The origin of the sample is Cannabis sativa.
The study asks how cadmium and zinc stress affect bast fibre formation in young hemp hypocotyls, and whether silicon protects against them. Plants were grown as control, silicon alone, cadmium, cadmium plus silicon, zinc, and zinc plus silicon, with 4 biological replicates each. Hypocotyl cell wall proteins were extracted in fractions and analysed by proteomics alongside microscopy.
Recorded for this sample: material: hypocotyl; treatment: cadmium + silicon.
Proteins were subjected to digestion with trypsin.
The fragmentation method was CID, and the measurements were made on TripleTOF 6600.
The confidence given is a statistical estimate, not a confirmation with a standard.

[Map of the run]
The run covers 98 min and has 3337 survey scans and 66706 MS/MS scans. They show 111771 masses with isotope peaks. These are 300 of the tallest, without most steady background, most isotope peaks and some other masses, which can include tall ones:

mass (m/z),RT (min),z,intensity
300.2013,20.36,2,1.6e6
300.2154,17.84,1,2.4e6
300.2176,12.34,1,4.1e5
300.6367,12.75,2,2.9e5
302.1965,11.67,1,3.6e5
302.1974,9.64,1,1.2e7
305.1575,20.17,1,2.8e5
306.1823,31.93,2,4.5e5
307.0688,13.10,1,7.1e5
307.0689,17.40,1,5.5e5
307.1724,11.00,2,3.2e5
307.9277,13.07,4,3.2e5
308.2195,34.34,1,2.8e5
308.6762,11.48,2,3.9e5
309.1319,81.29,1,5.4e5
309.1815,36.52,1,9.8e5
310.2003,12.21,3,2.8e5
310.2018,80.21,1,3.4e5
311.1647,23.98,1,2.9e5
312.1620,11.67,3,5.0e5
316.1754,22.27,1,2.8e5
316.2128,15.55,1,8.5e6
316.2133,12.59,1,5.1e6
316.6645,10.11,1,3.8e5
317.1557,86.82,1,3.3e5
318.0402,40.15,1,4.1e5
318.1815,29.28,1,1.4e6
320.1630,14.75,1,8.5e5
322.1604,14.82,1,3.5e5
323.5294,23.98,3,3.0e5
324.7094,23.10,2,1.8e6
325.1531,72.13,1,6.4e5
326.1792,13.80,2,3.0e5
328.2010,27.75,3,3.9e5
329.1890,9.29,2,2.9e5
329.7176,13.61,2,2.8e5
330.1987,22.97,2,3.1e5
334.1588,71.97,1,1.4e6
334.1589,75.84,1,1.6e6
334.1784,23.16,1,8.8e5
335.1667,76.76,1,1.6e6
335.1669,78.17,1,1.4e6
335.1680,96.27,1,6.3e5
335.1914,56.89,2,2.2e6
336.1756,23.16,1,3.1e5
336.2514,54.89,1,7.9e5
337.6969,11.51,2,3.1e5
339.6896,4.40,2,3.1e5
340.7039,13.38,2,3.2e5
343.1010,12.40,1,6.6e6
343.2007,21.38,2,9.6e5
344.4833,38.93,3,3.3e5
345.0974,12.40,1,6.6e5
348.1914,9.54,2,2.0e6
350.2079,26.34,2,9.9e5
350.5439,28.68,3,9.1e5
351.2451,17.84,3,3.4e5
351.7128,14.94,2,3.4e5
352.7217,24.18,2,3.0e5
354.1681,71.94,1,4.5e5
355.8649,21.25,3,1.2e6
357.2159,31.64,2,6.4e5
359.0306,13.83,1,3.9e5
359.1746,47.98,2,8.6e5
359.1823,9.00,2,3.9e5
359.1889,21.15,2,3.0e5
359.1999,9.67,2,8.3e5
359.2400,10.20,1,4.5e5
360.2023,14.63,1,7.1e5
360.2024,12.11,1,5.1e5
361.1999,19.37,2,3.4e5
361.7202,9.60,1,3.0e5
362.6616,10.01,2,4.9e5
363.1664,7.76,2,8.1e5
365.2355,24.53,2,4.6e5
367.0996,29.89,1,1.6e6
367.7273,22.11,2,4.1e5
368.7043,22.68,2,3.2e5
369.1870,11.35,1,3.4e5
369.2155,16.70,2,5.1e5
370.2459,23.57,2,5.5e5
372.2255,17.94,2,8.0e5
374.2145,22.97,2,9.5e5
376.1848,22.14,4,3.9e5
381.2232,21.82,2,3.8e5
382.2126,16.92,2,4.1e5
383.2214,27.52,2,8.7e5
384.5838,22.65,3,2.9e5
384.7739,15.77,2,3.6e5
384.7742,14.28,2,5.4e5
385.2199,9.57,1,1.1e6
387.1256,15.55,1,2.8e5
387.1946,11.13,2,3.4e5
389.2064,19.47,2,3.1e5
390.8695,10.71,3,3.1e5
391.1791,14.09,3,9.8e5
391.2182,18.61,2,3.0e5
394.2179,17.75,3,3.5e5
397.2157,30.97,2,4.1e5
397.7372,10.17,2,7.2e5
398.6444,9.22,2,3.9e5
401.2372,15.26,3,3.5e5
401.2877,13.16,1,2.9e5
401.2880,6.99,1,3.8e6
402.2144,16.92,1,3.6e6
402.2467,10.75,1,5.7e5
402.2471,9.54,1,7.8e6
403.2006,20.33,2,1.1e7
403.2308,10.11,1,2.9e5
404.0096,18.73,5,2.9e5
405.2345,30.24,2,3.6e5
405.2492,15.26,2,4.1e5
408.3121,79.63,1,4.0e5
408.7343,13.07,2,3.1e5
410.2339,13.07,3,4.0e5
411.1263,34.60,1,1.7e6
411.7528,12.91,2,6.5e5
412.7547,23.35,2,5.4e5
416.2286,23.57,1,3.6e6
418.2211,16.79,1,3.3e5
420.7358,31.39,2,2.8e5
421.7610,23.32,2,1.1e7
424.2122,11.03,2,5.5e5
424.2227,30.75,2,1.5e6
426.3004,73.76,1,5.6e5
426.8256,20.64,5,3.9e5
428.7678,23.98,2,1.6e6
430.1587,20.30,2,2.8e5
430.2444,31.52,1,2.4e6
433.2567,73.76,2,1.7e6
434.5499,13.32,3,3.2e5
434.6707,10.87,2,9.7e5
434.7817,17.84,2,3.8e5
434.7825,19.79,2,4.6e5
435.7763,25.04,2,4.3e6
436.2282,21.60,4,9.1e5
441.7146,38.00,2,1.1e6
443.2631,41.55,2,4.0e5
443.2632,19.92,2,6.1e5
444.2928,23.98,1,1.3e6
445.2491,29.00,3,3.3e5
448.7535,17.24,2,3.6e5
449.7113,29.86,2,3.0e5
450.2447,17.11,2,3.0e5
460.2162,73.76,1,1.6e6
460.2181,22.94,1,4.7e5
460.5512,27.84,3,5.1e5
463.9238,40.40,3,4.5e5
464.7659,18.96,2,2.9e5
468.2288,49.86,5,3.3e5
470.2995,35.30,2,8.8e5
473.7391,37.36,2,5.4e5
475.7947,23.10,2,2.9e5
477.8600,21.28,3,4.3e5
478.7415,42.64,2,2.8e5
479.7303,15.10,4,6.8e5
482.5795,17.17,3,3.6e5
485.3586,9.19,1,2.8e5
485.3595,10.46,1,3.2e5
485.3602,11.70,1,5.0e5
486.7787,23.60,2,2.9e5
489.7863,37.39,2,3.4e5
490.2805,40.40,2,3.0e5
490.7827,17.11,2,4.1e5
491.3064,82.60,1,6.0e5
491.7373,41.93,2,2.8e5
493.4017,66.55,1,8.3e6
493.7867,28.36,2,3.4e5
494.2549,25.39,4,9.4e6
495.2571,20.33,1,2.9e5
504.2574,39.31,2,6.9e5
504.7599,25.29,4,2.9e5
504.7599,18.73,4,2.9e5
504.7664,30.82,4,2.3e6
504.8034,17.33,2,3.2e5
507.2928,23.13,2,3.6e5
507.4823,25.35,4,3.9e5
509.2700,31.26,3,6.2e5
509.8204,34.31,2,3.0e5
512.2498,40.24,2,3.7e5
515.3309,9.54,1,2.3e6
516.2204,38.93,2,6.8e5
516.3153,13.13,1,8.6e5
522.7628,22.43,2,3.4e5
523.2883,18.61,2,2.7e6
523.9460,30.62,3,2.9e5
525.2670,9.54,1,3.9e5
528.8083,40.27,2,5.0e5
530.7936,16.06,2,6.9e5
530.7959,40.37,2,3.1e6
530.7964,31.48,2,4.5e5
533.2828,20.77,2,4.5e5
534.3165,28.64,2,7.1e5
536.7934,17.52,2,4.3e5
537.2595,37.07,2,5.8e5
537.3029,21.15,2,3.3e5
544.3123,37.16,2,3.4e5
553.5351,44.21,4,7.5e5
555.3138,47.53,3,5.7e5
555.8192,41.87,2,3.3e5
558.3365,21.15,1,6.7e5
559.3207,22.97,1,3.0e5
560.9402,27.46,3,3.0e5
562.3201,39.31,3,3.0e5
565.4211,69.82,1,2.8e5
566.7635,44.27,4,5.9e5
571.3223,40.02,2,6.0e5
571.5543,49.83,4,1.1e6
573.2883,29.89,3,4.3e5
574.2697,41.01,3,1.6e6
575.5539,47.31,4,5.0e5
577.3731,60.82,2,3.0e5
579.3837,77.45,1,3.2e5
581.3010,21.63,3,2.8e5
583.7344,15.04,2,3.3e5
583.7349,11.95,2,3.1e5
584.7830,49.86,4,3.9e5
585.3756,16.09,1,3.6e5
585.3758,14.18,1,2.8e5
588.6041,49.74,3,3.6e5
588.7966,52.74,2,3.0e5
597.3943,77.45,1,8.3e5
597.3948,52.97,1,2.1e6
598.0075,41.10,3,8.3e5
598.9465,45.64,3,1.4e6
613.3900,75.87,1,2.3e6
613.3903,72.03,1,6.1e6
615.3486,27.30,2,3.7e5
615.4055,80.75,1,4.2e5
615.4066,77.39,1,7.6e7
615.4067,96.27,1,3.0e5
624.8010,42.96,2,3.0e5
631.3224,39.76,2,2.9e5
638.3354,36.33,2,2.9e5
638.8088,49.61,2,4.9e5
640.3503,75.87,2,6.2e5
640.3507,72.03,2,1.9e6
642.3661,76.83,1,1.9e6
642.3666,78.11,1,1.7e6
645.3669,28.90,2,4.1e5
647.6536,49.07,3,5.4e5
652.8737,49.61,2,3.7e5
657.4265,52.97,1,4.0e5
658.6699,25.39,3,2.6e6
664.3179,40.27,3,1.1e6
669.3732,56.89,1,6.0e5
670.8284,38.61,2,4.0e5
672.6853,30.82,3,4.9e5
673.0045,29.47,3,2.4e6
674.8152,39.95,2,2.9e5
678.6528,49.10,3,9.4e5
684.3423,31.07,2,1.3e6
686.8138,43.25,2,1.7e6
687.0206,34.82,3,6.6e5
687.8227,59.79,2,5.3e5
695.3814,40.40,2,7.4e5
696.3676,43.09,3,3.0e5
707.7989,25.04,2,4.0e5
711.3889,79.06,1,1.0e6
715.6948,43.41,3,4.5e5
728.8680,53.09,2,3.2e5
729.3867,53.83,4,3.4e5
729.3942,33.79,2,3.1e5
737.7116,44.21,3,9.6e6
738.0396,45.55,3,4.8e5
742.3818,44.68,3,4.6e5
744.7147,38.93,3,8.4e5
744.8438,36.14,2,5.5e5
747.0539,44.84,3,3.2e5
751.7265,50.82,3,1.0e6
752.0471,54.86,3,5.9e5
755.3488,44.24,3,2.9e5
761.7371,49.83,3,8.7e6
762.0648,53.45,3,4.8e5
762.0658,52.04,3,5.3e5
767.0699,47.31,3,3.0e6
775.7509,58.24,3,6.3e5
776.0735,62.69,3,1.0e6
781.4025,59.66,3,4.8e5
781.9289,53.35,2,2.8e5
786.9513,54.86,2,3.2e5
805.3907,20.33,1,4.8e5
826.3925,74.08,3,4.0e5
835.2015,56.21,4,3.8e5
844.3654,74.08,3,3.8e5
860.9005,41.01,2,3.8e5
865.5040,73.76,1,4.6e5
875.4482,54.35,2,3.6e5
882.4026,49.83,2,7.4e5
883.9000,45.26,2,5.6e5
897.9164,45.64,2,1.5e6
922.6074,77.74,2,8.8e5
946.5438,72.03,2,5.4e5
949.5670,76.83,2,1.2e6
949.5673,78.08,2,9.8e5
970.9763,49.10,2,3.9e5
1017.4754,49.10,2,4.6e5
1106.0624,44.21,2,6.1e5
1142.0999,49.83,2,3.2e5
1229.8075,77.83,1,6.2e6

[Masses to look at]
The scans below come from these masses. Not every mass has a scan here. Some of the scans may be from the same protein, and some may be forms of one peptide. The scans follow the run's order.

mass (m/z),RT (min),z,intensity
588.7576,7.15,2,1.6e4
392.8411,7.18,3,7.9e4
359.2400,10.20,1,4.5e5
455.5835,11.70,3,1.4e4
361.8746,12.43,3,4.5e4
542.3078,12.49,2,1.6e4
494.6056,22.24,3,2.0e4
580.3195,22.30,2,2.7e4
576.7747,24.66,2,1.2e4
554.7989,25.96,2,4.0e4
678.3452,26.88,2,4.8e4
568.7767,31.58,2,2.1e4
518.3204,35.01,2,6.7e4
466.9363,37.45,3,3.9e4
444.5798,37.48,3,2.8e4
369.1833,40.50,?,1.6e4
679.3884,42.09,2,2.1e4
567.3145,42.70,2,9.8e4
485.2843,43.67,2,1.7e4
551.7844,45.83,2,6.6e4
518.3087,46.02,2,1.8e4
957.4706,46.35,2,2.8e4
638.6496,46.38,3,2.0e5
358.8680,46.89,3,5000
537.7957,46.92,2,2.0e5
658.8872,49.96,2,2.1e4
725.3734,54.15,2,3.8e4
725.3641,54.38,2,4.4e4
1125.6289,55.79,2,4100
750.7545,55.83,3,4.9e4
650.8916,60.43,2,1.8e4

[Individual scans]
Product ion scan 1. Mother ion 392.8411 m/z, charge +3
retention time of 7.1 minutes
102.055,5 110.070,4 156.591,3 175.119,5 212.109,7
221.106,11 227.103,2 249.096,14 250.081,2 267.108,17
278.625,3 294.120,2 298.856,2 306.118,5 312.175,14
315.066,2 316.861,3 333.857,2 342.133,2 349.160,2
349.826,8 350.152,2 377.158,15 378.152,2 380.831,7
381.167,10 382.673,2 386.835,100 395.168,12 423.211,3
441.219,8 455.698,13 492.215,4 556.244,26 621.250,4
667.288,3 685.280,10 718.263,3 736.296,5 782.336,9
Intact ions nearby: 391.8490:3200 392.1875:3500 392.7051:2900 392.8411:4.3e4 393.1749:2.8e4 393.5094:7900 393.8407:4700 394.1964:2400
Fragment assignments:
a1	102.055
imm H	110.070
y2++	156.591
y1	175.119
y3-H2O++	212.109
internal PE	227.103
b2-H2O	249.096
b2	267.108
y4++	278.625
b3-H2O	306.118
y2	312.175
b4-H2O	377.158
y6-H2O++	382.673
parent-H2O+++	386.835
b4	395.168
y3-H2O	423.211
y3	441.219
y8++	455.698
b5	492.215
y4	556.244
b6	621.250
y5-H2O	667.288
y5	685.280
b7-H2O	718.263
b7	736.296
y6	782.336
Shortlist:
* EHGAPEDEHR, 99%

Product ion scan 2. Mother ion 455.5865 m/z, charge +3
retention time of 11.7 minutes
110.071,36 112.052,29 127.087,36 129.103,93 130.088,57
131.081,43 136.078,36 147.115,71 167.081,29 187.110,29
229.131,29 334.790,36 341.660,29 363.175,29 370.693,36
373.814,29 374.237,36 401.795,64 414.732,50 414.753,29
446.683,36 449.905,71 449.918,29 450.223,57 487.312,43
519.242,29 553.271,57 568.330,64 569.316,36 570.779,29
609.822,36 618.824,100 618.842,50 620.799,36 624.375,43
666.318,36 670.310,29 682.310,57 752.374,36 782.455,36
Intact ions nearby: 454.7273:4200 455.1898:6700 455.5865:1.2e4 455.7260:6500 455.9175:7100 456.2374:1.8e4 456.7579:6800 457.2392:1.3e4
Fragment assignments:
imm H	110.071
y1-H2O	129.103
y1-NH3	130.088
y1	147.115
y3	374.237
parent-NH3+++	449.905
b10++	553.271
b11++	609.822
y11++	618.824
y5	624.375
b6	670.310
y7	782.455
Shortlist:
* KPNDQSAHINLK, 99%

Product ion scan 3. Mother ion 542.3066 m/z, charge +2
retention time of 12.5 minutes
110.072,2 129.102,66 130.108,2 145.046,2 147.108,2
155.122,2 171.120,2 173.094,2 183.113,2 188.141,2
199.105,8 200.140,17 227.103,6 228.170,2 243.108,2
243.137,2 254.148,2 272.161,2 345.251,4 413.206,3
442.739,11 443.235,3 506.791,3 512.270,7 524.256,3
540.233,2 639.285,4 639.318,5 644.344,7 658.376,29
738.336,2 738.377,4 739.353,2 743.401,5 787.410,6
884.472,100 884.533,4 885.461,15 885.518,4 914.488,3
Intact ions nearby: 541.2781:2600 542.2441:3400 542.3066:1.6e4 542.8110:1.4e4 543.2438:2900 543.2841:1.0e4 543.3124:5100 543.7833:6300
Fragment assignments:
y1-H2O	129.102
b2-NH3	183.113
b2	200.140
internal PE	227.103
y2-H2O	228.170
y5-H2O++	272.161
y3	345.251
y8++	442.739
y9++	506.791
internal PTDVV	512.270
internal PEPTD	540.233
y6	658.376
b7	739.353
y7	787.410
y8	884.472
Shortlist:
* AKPEPTDVVK, 98%

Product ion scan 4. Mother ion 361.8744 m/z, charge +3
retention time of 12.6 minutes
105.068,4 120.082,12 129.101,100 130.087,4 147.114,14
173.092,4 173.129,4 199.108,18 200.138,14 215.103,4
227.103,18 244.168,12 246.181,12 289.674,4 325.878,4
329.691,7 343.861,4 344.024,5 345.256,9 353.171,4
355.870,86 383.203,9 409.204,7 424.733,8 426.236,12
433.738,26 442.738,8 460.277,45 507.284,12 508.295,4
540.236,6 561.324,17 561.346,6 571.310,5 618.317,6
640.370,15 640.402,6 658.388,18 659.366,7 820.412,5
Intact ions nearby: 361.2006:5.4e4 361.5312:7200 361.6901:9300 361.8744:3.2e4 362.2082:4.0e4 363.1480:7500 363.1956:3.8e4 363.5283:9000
Same neutral mass as scan 3, in a different charge state and at about the same time. The peaks in common include scan 3's b2, y3, y6 and y8++.
Fragment assignments:
y1-H2O	129.101
y1-NH3	130.087
y1	147.114
y3++	173.129
internal PT	199.108
b2	200.138
internal DV	215.103
internal PE	227.103
y2	246.181
y6++	329.691
y3	345.256
parent-H2O+++	355.870
b4-NH3	409.204
b4	426.236
y8-H2O++	433.738
y8++	442.738
y4	460.277
y5	561.324
y6-H2O	640.370
y6	658.388
b8-H2O	820.412
Shortlist:
* AKPEPTDVVK, 99%

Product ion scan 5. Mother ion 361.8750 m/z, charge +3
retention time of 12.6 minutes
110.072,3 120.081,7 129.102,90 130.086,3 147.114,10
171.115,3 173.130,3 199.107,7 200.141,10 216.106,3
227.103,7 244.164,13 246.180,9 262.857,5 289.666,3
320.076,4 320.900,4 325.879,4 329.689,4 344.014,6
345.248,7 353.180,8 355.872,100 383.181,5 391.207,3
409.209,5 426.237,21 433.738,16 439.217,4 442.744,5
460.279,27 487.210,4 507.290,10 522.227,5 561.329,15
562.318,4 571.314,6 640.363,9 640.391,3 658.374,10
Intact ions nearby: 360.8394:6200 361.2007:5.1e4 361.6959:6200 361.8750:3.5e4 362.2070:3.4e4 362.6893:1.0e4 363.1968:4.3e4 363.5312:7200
The same precursor as scan 4 and at about the same time. Recurring here: scan 4's y2, y3, y3++, y4, y5, y6, y6++ and y8++.
Fragment assignments:
y1-H2O	129.102
y1-NH3	130.086
y1	147.114
internal PT-CO	171.115
y3++	173.130
internal PT	199.107
b2	200.141
internal PE	227.103
y2	246.180
y6++	329.689
y3	345.248
parent-H2O+++	355.872
b4-NH3	409.209
b4	426.237
y8-H2O++	433.738
y8++	442.744
y4	460.279
y5	561.329
y6-H2O	640.363
y6	658.374
Shortlist:
* AKPEPTDVVK, 99%

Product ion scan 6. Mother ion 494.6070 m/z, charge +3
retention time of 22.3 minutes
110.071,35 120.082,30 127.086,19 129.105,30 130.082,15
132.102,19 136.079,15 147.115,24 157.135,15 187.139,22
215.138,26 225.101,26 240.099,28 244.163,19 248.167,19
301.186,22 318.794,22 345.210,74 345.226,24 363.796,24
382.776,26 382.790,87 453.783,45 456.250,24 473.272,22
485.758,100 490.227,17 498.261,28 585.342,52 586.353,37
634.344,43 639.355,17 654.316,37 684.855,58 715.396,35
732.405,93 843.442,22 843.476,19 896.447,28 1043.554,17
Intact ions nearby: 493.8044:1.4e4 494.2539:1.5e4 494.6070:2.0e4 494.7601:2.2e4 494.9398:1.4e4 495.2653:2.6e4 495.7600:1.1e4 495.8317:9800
Fragment assignments:
imm H	110.071
y1	147.115
b2	215.138
y3	345.210
y4-NH3	456.250
y4	473.272
y5	586.353
y11++	634.344
b6	639.355
y12++	684.855
y6	715.396
y7	843.442
b8	896.447
y9	1043.554
Shortlist:
* ITSHSLQELQPTK, 99%

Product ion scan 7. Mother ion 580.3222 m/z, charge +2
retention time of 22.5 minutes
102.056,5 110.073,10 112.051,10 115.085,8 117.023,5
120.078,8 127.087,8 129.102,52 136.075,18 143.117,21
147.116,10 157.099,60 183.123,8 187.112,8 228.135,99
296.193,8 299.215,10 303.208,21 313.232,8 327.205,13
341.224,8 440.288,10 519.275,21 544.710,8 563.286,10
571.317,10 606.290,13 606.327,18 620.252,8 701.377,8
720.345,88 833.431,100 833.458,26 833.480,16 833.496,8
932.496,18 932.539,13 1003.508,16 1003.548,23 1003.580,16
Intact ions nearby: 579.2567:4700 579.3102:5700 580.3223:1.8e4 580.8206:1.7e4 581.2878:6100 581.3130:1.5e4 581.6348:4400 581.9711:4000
Fragment assignments:
imm E	102.056
a2	129.102
b2	157.099
b3	228.135
y3	303.208
b4	327.205
b5	440.288
y5	519.275
parent-H2O++	571.317
y7	720.345
y8	833.431
y9	932.496
y10	1003.548
Shortlist:
* GVAVLNSSEGVK, 99%

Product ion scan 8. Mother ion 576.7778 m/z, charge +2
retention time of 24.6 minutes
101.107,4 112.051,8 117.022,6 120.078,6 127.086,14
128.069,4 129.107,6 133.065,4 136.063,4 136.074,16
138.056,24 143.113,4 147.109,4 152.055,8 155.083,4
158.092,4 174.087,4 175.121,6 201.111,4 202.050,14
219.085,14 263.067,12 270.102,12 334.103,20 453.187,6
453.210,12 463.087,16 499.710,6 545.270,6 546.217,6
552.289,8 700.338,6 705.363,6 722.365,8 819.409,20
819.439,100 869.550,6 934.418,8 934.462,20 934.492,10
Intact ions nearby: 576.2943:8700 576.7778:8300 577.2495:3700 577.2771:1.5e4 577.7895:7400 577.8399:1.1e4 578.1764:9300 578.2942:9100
Fragment assignments:
imm Y	136.074
b2-CH4SO	155.083
y1-NH3	158.092
y1	175.121
b3	334.103
y3	453.210
y4	552.289
b7	700.338
y6-NH3	705.363
y7	819.439
y8	934.462
Shortlist:
* AM[+15.9949]DPGLVYDR, 98%

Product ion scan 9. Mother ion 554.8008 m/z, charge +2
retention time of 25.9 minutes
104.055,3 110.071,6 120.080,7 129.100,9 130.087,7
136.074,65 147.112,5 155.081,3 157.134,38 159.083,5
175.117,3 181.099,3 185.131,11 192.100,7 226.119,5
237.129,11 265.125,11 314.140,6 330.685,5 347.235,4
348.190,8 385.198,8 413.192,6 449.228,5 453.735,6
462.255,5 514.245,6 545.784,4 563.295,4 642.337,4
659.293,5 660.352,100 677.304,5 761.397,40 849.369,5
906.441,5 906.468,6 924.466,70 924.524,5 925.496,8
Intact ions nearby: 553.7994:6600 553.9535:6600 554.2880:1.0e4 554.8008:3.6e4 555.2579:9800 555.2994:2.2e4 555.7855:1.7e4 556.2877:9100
Fragment assignments:
y1-H2O	129.100
y1-NH3	130.087
imm Y	136.074
y1	147.112
a2	157.134
b2	185.131
y6++	330.685
y3	347.235
b3	348.190
y8-H2O++	453.735
y4	462.255
parent-H2O++	545.784
y5	563.295
y6-H2O	642.337
y6	660.352
y7	761.397
y8-H2O	906.468
y8	924.466
Shortlist:
* ALYTPTDVTK, 99%

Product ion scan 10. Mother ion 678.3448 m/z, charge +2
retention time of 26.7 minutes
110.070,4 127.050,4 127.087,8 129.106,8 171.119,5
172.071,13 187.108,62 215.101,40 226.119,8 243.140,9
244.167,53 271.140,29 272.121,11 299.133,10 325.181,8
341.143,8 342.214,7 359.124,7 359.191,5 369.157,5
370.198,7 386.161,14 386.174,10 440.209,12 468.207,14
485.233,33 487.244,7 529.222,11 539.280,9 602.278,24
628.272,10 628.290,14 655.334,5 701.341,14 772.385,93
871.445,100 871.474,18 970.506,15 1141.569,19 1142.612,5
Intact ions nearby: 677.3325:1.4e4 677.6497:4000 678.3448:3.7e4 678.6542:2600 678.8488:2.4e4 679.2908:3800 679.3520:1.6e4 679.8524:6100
Fragment assignments:
internal GN	172.071
a2	187.108
b2	215.101
y2	244.167
internal VGN	271.140
b3	272.121
internal QDP	341.143
y3	359.191
b4	386.161
b5-NH3	468.207
b5	485.233
y4	487.244
y5	602.278
b7	655.334
y6	701.341
y7	772.385
y8	871.445
y9	970.506
y11	1141.569
Shortlist:
* DVGNVVAVDQDPK, 99%

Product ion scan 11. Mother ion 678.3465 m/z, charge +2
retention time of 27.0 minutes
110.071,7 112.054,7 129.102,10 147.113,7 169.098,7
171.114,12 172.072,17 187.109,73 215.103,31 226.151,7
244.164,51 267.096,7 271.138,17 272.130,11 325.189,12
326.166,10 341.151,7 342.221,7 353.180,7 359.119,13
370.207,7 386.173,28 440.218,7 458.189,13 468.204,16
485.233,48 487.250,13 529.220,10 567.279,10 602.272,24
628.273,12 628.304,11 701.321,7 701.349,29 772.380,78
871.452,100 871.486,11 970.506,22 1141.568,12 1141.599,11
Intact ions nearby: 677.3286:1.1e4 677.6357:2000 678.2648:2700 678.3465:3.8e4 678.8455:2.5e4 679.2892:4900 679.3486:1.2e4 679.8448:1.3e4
Same precursor as scan 10 and at about the same time. Shared peaks include that scan's b5, y2, y4, y5, y6, y7, y8 and y9.
Fragment assignments:
y1-H2O	129.102
y1	147.113
internal VA	171.114
internal GN	172.072
a2	187.109
b2	215.103
y2	244.164
internal VGN	271.138
internal DQD	359.119
internal VGNV	370.207
b4	386.173
internal VDQD	458.189
b5-NH3	468.204
b5	485.233
y4	487.250
b6-NH3	567.279
y5	602.272
y6	701.349
y7	772.380
y8	871.452
y9	970.506
y11	1141.599
Shortlist:
* DVGNVVAVDQDPK, 99%

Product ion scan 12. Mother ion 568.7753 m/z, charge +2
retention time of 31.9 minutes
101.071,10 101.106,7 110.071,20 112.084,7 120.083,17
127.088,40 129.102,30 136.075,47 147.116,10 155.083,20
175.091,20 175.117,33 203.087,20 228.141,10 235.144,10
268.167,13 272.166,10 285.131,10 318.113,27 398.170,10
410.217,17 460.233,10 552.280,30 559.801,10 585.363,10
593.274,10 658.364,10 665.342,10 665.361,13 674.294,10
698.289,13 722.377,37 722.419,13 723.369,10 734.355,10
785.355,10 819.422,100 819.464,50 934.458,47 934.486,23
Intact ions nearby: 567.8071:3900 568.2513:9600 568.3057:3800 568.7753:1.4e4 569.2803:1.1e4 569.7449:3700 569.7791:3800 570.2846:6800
Relative to scan 8, this peptide measures about 16.00 Da lighter. Recurring here: that scan's y1, y4, y7 and y8.
Fragment assignments:
imm Y	136.075
a2	175.091
y1	175.117
b2	203.087
b3	318.113
y7++	410.217
y4	552.280
y5	665.361
y6	722.377
y7	819.422
y8	934.458
Shortlist:
* AMDPGLVYDR, 99%

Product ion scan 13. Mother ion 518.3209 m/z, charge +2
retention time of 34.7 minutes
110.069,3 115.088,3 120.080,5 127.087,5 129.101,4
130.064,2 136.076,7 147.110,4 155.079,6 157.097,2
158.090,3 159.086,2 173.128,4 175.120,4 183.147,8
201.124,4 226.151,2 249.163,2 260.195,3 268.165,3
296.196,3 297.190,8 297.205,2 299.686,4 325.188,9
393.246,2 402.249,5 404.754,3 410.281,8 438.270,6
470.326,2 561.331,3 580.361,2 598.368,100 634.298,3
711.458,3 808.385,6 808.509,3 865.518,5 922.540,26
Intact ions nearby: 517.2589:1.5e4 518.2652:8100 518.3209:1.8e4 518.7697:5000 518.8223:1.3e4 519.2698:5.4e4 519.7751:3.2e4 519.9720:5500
Fragment assignments:
internal VG-CO	129.101
internal VG	157.097
y1-NH3	158.090
y1	175.120
internal GPI	268.165
a4	297.190
y6++	299.686
b4	325.188
y4	402.249
y8++	404.754
b5	438.270
y6	598.368
y7	711.458
y8	808.509
y9	865.518
y10	922.540
Shortlist:
* IGGPIPVGIGR, 99%

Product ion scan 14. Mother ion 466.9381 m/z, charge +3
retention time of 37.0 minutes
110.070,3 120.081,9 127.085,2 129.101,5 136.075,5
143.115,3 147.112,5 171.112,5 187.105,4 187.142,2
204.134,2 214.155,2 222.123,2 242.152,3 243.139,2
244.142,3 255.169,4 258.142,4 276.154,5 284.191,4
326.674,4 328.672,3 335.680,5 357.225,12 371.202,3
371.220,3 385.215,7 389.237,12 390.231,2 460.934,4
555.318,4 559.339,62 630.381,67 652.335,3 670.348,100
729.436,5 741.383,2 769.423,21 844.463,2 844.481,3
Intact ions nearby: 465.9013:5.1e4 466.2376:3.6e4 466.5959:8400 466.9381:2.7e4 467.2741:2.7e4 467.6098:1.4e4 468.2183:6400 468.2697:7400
Fragment assignments:
y1-H2O	129.101
y1	147.112
internal VA	171.112
internal AGI	242.152
b2	244.142
y2-H2O	258.142
y2	276.154
b6-H2O++	326.674
b6++	335.680
b3	357.225
b7++	385.215
y3	389.237
parent-H2O+++	460.934
b5	555.318
y5	559.339
y6	630.381
b6-H2O	652.335
b6	670.348
y7	729.436
b7	769.423
y8	844.481
Shortlist:
* SRIPTDVAGILEK, 99%

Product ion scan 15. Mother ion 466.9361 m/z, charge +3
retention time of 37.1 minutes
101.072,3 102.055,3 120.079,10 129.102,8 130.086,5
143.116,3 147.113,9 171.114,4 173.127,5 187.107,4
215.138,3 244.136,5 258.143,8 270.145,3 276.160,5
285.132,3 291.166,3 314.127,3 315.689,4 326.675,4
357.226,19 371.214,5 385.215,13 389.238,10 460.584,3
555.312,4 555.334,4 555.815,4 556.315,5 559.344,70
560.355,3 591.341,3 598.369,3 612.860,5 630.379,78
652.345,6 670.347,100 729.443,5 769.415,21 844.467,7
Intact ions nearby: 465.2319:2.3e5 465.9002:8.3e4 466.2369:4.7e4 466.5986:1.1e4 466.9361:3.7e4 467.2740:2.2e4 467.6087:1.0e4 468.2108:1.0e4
The same precursor as scan 14 and at about the same time. Recurring here: scan 14's b7++, y1, y2, y3, y5, y6, y7 and y8.
Fragment assignments:
imm E	102.055
y1-H2O	129.102
y1-NH3	130.086
internal VA-CO	143.116
y1	147.113
internal VA	171.114
b2	244.136
y2-H2O	258.143
y2	276.160
y6++	315.689
b6-H2O++	326.675
b3	357.226
b7++	385.215
y3	389.238
b5	555.334
y5	559.344
y6	630.379
b6-H2O	652.345
b6	670.347
y7	729.443
b7	769.415
y8	844.467
Shortlist:
* SRIPTDVAGILEK, 99%

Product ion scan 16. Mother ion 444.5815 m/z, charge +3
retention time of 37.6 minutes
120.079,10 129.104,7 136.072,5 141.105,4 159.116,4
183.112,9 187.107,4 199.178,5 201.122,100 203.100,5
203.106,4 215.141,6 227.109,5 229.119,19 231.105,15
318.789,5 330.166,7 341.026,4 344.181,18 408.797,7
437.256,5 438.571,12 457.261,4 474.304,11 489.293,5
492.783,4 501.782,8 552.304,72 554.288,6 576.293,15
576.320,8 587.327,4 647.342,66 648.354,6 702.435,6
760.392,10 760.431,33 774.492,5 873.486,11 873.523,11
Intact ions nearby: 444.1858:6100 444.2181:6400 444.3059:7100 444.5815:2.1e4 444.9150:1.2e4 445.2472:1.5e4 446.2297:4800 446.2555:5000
Fragment assignments:
a2	201.122
b2	229.119
b3	330.166
internal LTE	344.181
y8++	437.256
parent-H2O+++	438.571
y9-H2O++	492.783
y9++	501.782
y10++	552.304
b5-H2O	554.288
y5	576.320
y6	647.342
y7	760.431
y8	873.523
Shortlist:
* DLTELIASGREK, 95%

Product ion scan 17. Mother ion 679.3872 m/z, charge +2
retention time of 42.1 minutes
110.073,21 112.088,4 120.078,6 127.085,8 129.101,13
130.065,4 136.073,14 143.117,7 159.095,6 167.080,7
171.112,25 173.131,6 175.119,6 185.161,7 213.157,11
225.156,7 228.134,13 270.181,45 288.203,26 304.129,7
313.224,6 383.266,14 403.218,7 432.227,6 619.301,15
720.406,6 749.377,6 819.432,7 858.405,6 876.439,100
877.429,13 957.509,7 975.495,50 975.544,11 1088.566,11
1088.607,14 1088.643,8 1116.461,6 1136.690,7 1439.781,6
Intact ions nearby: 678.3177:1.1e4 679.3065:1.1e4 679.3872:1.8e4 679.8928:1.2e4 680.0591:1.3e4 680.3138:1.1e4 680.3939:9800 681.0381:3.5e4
Fragment assignments:
imm R-NH3	112.088
a2	143.117
b2	171.112
y1	175.119
b3	270.181
y2	288.203
b4	383.266
y5	619.301
y7	819.432
y8	876.439
y9-H2O	957.509
y9	975.495
y10	1088.607
Shortlist:
* VAVLVGTVTDDIR, 99%

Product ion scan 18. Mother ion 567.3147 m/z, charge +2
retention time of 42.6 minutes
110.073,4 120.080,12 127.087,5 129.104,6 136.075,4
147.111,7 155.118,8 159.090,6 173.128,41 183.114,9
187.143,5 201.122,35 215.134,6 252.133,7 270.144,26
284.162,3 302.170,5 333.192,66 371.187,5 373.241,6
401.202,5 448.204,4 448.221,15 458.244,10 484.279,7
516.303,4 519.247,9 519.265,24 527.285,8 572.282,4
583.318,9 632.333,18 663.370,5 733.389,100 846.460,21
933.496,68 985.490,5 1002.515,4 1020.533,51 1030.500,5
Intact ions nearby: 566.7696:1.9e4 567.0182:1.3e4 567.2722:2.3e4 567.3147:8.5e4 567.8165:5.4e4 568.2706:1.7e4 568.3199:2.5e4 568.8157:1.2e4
Fragment assignments:
y1	147.111
imm W	159.090
a2	173.128
b2-H2O	183.114
b2	201.122
b3-H2O	270.144
internal SIT	302.170
y2	333.192
internal TIAD	401.202
y3	448.221
y8-H2O++	458.244
b5-H2O	484.279
y4	519.265
y5	632.333
y6	733.389
y7	846.460
y8	933.496
y9-H2O	1002.515
y9	1020.533
Shortlist:
* LSSITIADWK, 99%

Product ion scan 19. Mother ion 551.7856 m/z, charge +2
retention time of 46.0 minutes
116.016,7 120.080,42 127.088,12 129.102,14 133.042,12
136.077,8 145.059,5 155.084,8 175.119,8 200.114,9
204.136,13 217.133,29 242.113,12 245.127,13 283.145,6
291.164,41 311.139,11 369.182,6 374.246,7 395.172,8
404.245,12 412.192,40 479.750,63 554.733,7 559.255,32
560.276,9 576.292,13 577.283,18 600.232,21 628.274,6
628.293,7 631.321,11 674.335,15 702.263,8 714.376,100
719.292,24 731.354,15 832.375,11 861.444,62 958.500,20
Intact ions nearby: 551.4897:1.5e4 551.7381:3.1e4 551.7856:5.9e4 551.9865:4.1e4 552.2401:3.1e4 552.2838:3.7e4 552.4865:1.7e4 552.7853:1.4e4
Fragment assignments:
imm F	120.080
y1-H2O	129.102
imm Y	136.077
b2	145.059
y2	204.136
internal PF-CO	217.133
b3	242.113
internal PF	245.127
y3	291.164
internal FY	311.139
y4	404.245
y8++	479.750
y6	714.376
y7	861.444
y8	958.500
Shortlist:
* SGPFYFISGK, 99%

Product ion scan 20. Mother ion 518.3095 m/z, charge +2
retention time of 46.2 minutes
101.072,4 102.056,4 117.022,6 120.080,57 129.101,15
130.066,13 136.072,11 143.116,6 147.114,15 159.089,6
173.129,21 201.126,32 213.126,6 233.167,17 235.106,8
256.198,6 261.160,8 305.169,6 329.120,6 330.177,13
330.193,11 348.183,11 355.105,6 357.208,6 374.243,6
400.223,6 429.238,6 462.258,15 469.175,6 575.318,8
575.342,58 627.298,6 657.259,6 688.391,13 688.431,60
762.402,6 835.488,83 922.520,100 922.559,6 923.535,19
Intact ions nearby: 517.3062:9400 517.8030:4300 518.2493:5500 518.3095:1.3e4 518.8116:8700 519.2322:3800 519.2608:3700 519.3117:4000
Fragment assignments:
imm E	102.056
imm F	120.080
y1-H2O	129.101
y1	147.114
a2	173.129
b2	201.126
internal FL-CO	233.167
internal FL	261.160
b3-H2O	330.177
y3-H2O	357.208
internal FLL	374.243
internal LSEV	429.238
y4	462.258
y5	575.342
y6	688.431
y7	835.488
y8	922.520
Shortlist:
* ISFLLSEVK, 99%

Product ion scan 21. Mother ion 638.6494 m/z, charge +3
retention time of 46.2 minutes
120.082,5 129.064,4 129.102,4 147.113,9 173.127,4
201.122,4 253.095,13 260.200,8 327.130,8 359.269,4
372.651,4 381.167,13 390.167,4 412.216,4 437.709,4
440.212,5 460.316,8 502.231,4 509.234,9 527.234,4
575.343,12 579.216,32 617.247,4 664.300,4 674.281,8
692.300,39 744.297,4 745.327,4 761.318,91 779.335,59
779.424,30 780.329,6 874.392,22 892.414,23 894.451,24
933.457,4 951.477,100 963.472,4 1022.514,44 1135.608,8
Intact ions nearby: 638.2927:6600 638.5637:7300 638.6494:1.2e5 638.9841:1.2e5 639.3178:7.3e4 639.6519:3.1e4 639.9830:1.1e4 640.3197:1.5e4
Fragment assignments:
imm F	120.082
internal AG	129.064
y1-H2O	129.102
y1	147.113
internal LS-CO	173.127
internal LS	201.122
b2	253.095
y2	260.200
internal PDN	327.130
y3	359.269
b7-H2O++	381.167
b7++	390.167
b8-H2O++	437.709
internal PDNL	440.212
y4	460.316
b10-NH3++	502.231
y5	575.343
b5	579.216
b6-H2O	674.281
b6	692.300
b7-H2O	761.318
b7	779.335
y7	779.424
b8-H2O	874.392
b8	892.414
y8	894.451
y9-H2O	933.457
y9	951.477
b9	963.472
y10	1022.514
y11	1135.608
Shortlist:
* DHPDNLSLAGDGFDTVIK, 99%

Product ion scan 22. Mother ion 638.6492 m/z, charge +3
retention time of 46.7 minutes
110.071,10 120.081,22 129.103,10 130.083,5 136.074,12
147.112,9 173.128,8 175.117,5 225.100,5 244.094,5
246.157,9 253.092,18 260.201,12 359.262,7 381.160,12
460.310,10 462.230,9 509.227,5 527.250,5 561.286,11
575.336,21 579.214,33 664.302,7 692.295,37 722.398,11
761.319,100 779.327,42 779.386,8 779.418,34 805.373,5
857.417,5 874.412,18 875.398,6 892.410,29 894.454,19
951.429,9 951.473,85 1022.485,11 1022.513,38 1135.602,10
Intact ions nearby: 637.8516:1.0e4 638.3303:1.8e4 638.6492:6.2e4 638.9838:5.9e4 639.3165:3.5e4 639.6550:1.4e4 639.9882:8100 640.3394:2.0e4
The same precursor as scan 21. The peaks in common include scan 21's y3, y4, y5, y7, y8, y9, y10 and y11.
Fragment assignments:
imm H	110.071
imm F	120.081
y1-H2O	129.103
y1	147.112
a2	225.100
b2	253.092
y2	260.201
y3	359.262
b7-H2O++	381.160
y4	460.310
y5	575.336
b5	579.214
a6	664.302
b6	692.295
y6	722.398
b7-H2O	761.319
b7	779.327
y7	779.418
b8-H2O	874.412
b8-NH3	875.398
b8	892.410
y8	894.454
y9	951.473
y10	1022.513
y11	1135.602
Shortlist:
* DHPDNLSLAGDGFDTVIK, 99%

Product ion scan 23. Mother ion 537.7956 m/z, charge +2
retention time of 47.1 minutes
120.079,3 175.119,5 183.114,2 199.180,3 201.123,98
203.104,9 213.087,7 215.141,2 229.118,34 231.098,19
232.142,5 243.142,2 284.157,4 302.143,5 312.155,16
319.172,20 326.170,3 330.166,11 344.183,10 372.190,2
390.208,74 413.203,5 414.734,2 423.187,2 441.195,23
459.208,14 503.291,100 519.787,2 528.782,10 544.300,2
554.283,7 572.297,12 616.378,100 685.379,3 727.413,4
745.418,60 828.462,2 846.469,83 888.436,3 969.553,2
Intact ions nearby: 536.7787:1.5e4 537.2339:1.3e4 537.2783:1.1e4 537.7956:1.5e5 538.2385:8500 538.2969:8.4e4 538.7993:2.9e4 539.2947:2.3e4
Against scan 16, the neutral mass is about 257.15 Da lighter. Recurring here: that scan's b2 and b3. Moved by the same mass: scan 16's y5 to 319.172 (y3 here), y7 to 503.291 (y5 here), y8 to 616.378 (y6 here).
Fragment assignments:
y1	175.119
a2	201.123
internal TE-CO	203.104
internal TE-H2O	213.087
internal LT	215.141
b2	229.118
internal TE	231.098
y2	232.142
y5-H2O++	243.142
y3-NH3	302.143
b3-H2O	312.155
y3	319.172
internal LTE-H2O	326.170
b3	330.166
internal LTE	344.183
y4	390.208
y8-H2O++	414.734
b4-H2O	441.195
b4	459.208
y5	503.291
parent-H2O++	528.782
a5	544.300
b5-H2O	554.283
b5	572.297
y6	616.378
b6	685.379
y7-H2O	727.413
y7	745.418
y8-H2O	828.462
y8	846.469
Shortlist:
* DLTELIASGR, 99%

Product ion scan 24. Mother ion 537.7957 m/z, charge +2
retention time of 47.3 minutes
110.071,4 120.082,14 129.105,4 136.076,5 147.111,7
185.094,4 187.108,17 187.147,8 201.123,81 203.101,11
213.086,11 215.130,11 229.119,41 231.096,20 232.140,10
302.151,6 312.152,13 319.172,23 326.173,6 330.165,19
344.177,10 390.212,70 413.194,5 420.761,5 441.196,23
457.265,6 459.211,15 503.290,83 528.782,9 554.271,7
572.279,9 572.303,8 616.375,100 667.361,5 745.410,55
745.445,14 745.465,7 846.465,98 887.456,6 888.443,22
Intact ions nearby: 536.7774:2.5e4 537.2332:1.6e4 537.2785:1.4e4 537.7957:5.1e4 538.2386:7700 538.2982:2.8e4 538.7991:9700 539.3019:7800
Same precursor as scan 23 and at about the same time. Shared peaks include that scan's b5, y2, y3, y4, y5, y6, y7 and y8.
Fragment assignments:
a2	201.123
internal TE-CO	203.101
internal TE-H2O	213.086
b2	229.119
internal TE	231.096
y2	232.140
y3-NH3	302.151
b3-H2O	312.152
y3	319.172
b3	330.165
y4	390.212
b4-H2O	441.196
internal LTEL	457.265
b4	459.211
y5	503.290
parent-H2O++	528.782
b5-H2O	554.271
b5	572.303
y6	616.375
b6-H2O	667.361
y7	745.410
y8	846.465
Shortlist:
* DLTELIASGR, 99%

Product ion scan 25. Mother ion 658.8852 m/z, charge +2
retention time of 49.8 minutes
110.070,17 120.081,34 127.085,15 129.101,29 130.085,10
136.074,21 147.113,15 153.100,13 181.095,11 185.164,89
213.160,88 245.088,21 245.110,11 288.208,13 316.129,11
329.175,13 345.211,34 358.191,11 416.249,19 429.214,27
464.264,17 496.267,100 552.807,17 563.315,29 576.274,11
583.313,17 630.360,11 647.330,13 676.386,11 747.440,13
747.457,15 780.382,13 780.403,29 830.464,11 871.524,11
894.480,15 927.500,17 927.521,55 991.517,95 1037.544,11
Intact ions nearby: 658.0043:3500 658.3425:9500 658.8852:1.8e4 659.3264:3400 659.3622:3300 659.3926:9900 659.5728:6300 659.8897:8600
Fragment assignments:
imm F	120.081
y1-H2O	129.101
y1-NH3	130.085
y1	147.113
a2	185.164
b2	213.160
internal PM[+15.9949]A	316.129
y3	345.211
y4	416.249
internal LPM[+15.9949]A	429.214
y9-CH4SO++	464.264
y9++	496.267
y10++	552.807
y5	563.315
y7	747.440
y8	894.480
y9-CH4SO	927.521
y9	991.517
Shortlist:
* VLLPM[+15.9949]AIFAPTK, 99%

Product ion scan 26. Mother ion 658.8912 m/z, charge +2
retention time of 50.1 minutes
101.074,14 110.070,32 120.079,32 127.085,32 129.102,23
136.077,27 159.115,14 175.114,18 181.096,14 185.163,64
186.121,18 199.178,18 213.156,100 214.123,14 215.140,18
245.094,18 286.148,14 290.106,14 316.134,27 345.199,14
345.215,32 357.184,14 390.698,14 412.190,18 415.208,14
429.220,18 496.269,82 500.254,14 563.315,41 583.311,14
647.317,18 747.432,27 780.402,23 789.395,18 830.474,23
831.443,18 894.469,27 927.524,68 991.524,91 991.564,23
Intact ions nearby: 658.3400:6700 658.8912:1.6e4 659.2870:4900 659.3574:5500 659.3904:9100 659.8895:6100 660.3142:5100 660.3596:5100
The same precursor as scan 25 and at about the same time. The peaks in common include that scan's b2, y3, y5, y7, y8, y9 and y9++.
Fragment assignments:
imm F	120.079
y1-H2O	129.102
a2	185.163
b2	213.156
internal PM[+15.9949]	245.094
y3	345.215
y9++	496.269
y5	563.315
internal PM[+15.9949]AIFA	647.317
y7	747.432
y8-CH4SO	830.474
y8	894.469
y9-CH4SO	927.524
y9	991.524
Shortlist:
* VLLPM[+15.9949]AIFAPTK, 99%

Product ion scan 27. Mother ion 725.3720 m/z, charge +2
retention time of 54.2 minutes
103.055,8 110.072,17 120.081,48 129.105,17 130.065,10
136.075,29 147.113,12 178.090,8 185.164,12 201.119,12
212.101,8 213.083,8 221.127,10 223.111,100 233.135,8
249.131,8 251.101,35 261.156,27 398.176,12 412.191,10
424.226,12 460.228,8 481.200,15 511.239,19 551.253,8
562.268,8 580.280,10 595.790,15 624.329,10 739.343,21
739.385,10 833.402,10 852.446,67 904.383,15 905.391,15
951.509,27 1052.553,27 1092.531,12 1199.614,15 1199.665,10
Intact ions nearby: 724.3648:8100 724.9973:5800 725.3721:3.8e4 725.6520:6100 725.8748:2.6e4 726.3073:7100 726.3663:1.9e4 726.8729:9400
Fragment assignments:
imm F	120.081
imm Y	136.075
y1	147.113
a2	223.111
b2	251.101
y2	261.156
b3	398.176
y3	424.226
b4-H2O	481.200
b5-H2O	580.280
y5	624.329
y7	852.446
y8	951.509
y9	1052.553
y10	1199.614
Shortlist:
* SYFTVLDLSYNK, 99%

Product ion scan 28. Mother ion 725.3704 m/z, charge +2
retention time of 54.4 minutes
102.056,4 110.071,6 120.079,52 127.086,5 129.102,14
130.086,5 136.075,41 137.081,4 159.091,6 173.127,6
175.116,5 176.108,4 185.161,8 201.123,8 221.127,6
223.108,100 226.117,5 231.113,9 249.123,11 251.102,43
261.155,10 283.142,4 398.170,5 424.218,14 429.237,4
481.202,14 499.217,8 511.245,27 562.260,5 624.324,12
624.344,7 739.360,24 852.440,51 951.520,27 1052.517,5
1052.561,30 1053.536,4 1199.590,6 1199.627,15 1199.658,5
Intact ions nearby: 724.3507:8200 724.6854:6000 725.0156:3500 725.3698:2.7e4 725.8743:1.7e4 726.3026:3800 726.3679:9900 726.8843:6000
The same precursor as scan 27 and at about the same time. Recurring here: that scan's b2, b3, y2, y3, y7, y8, y9 and y10.
Fragment assignments:
imm F	120.079
y1-H2O	129.102
y1-NH3	130.086
imm Y	136.075
internal TV-CO	173.127
internal TV	201.123
internal FT-CO	221.127
a2	223.108
internal FT-H2O	231.113
internal FT	249.123
b2	251.102
y2	261.155
b3	398.170
y3	424.218
internal TVLD	429.237
b4-H2O	481.202
b4	499.217
y4	511.245
y6	739.360
y7	852.440
y8	951.520
y9	1052.561
y10	1199.627
Shortlist:
* SYFTVLDLSYNK, 99%

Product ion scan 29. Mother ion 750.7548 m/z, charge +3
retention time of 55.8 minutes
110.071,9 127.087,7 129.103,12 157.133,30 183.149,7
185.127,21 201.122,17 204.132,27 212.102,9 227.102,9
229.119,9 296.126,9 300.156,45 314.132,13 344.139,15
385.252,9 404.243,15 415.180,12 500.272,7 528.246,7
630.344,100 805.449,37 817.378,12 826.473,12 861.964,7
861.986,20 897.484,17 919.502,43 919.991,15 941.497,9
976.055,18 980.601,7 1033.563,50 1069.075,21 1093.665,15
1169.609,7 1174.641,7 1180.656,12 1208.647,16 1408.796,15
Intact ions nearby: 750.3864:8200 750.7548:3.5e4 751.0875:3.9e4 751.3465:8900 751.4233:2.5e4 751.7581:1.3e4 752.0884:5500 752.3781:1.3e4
Fragment assignments:
y1-H2O	129.103
a2	157.133
b2	185.127
internal LS	201.122
y2	204.132
internal PE	227.102
internal DL	229.119
b3	300.156
internal PES	314.132
y4	404.243
internal ADLD	415.180
y6	630.344
y15++	805.449
y16++	861.986
y17++	919.502
y18++	976.055
y19++	1033.563
y20++	1069.075
Shortlist:
* LADLDLSLNRLEGPIPESLGK, 90%

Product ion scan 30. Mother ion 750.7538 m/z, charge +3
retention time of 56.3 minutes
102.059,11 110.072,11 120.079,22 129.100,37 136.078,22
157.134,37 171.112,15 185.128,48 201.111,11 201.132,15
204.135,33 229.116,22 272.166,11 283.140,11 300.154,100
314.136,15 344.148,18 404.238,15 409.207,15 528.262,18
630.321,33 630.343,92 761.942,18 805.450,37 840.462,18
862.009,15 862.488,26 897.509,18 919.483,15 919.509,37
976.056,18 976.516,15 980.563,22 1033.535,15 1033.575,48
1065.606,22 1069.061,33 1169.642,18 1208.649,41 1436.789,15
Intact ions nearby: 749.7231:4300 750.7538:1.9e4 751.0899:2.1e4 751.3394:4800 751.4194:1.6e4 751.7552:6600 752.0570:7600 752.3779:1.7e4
The same precursor as scan 29. Recurring here: that scan's b3, y2, y6, y15++, y17++, y18++, y19++ and y20++.
Fragment assignments:
a2	157.134
internal LG	171.112
b2	185.128
y2	204.135
b3	300.154
internal PES	314.136
internal DLD	344.148
b5	528.262
y6	630.343
y14++	761.942
y15++	805.450
y9	897.509
y17++	919.509
y18++	976.056
y19++	1033.575
y20++	1069.061
Shortlist:
* LADLDLSLNRLEGPIPESLGK, 99%

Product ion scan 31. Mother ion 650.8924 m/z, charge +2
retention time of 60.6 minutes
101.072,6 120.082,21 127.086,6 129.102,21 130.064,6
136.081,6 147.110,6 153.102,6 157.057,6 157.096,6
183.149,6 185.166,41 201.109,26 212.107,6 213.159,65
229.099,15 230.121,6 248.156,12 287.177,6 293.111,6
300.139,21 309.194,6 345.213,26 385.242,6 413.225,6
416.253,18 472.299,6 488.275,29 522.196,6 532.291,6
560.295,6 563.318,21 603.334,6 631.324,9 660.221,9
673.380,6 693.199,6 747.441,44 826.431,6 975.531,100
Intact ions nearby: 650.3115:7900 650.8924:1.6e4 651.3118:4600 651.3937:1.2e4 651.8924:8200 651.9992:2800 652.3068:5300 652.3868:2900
Against scan 25, this peptide measures about 15.99 Da lighter. Shared peaks include that scan's b2, y1, y3, y4, y5 and y7. Moved by the same mass, divided by the ion's charge: scan 25's y9 to 975.531, y9++ to 488.275.
Fragment assignments:
imm F	120.082
y1-H2O	129.102
y1	147.110
a2	185.166
b2	213.159
internal PM	229.099
y2	248.156
internal PMA	300.139
y3	345.213
y4	416.253
y9++	488.275
y5	563.318
internal PMAIFA	631.324
y7	747.441
y9	975.531
Shortlist:
* VLLPMAIFAPTK, 99%

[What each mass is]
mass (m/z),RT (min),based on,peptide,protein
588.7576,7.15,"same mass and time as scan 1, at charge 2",EHGAPEDEHR,Superoxide dismutase [Cu-Zn] (A0A7J6HB40)
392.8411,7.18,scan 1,EHGAPEDEHR,Superoxide dismutase [Cu-Zn] (A0A7J6HB40)
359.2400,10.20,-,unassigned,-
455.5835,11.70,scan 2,KPNDQSAHINLK,Small ubiquitin-related modifier (A0A7J6GU64)
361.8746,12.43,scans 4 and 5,AKPEPTDVVK,FACT complex subunit (A0A7J6HB75)
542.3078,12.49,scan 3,AKPEPTDVVK,FACT complex subunit (A0A7J6HB75)
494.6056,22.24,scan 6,ITSHSLQELQPTK,ERBB-3 BINDING PROTEIN 1 (A0A7J6G7Y4)
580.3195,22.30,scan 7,GVAVLNSSEGVK,Superoxide dismutase [Cu-Zn] (A0A7J6HB40)
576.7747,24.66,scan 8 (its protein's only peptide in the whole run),AM[+15.9949]DPGLVYDR,Subtilisin-like protease SBT5.3 (A0A803QB94) (rests on one peptide)
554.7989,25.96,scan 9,ALYTPTDVTK,FACT complex subunit (A0A7J6HB75)
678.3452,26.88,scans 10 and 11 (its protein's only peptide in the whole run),DVGNVVAVDQDPK,Uncharacterized protein (A0A7J6GJM3) (rests on one peptide)
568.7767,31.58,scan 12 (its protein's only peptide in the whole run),AMDPGLVYDR,Subtilisin-like protease SBT5.3 (A0A803QB94) (rests on one peptide)
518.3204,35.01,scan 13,IGGPIPVGIGR,Leucine-rich repeat-containing N-terminal plant-type domain-containing protein (A0A7J6DWM2)
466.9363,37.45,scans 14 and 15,SRIPTDVAGILEK,FACT complex subunit (A0A7J6HB75)
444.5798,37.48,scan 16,DLTELIASGREK,Protein kinase domain-containing protein (A0A803QE82)
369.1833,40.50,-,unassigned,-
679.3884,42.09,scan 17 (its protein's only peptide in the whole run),VAVLVGTVTDDIR,Large ribosomal subunit protein uL15/eL18 domain-containing protein (A0A7J6GB03) (rests on one peptide)
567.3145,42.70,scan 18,LSSITIADWK,Leucine-rich repeat-containing N-terminal plant-type domain-containing protein (A0A7J6DWM2)
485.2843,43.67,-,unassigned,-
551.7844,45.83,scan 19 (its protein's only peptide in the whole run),SGPFYFISGK,Phytocyanin domain-containing protein (A0A7J6GUK0) (rests on one peptide)
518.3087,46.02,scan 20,ISFLLSEVK,Protein kinase domain-containing protein (A0A803QE82)
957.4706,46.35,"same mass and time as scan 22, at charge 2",DHPDNLSLAGDGFDTVIK,Peroxidase (A0A803QC76)
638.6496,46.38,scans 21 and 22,DHPDNLSLAGDGFDTVIK,Peroxidase (A0A803QC76)
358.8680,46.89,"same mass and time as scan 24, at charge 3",DLTELIASGR,Protein kinase domain-containing protein (A0A803QE82)
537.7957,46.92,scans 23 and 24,DLTELIASGR,Protein kinase domain-containing protein (A0A803QE82)
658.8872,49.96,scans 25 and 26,VLLPM[+15.9949]AIFAPTK,FACT complex subunit (A0A7J6HB75)
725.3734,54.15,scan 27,SYFTVLDLSYNK,Leucine-rich repeat-containing N-terminal plant-type domain-containing protein (A0A7J6DWM2)
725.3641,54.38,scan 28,SYFTVLDLSYNK,Leucine-rich repeat-containing N-terminal plant-type domain-containing protein (A0A7J6DWM2)
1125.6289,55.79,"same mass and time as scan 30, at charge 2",LADLDLSLNRLEGPIPESLGK,Leucine-rich repeat-containing N-terminal plant-type domain-containing protein (A0A7J6DWM2)
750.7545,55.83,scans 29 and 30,LADLDLSLNRLEGPIPESLGK,Leucine-rich repeat-containing N-terminal plant-type domain-containing protein (A0A7J6DWM2)
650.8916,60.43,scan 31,VLLPMAIFAPTK,FACT complex subunit (A0A7J6HB75)

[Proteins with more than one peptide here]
- Scans 1 and 7: 2 peptides of Superoxide dismutase [Cu-Zn] (G4B88_005411, A0A7J6HB40). These scans cover residues 4-15 and 69-78 of its 152 residues.
- Scans 3, 4, 5, 9, 14, 15, 25, 26 and 31: 4 peptides of FACT complex subunit (G4B88_005284, A0A7J6HB75). These scans cover residues 86-98, 374-383, 518-529 and 2922-2931 of its 3155 residues.
- Scans 13, 18, 27, 28, 29 and 30: 4 peptides of Leucine-rich repeat-containing N-terminal plant-type domain-containing protein (G4B88_027811, A0A7J6DWM2). These scans cover residues 105-114, 140-150, 226-246 and 295-306 of its 370 residues.
- Scans 16, 20, 23 and 24: 3 peptides of Protein kinase domain-containing protein (A0A803QE82). These scans cover residues 39-47 and 50-61 of its 242 residues.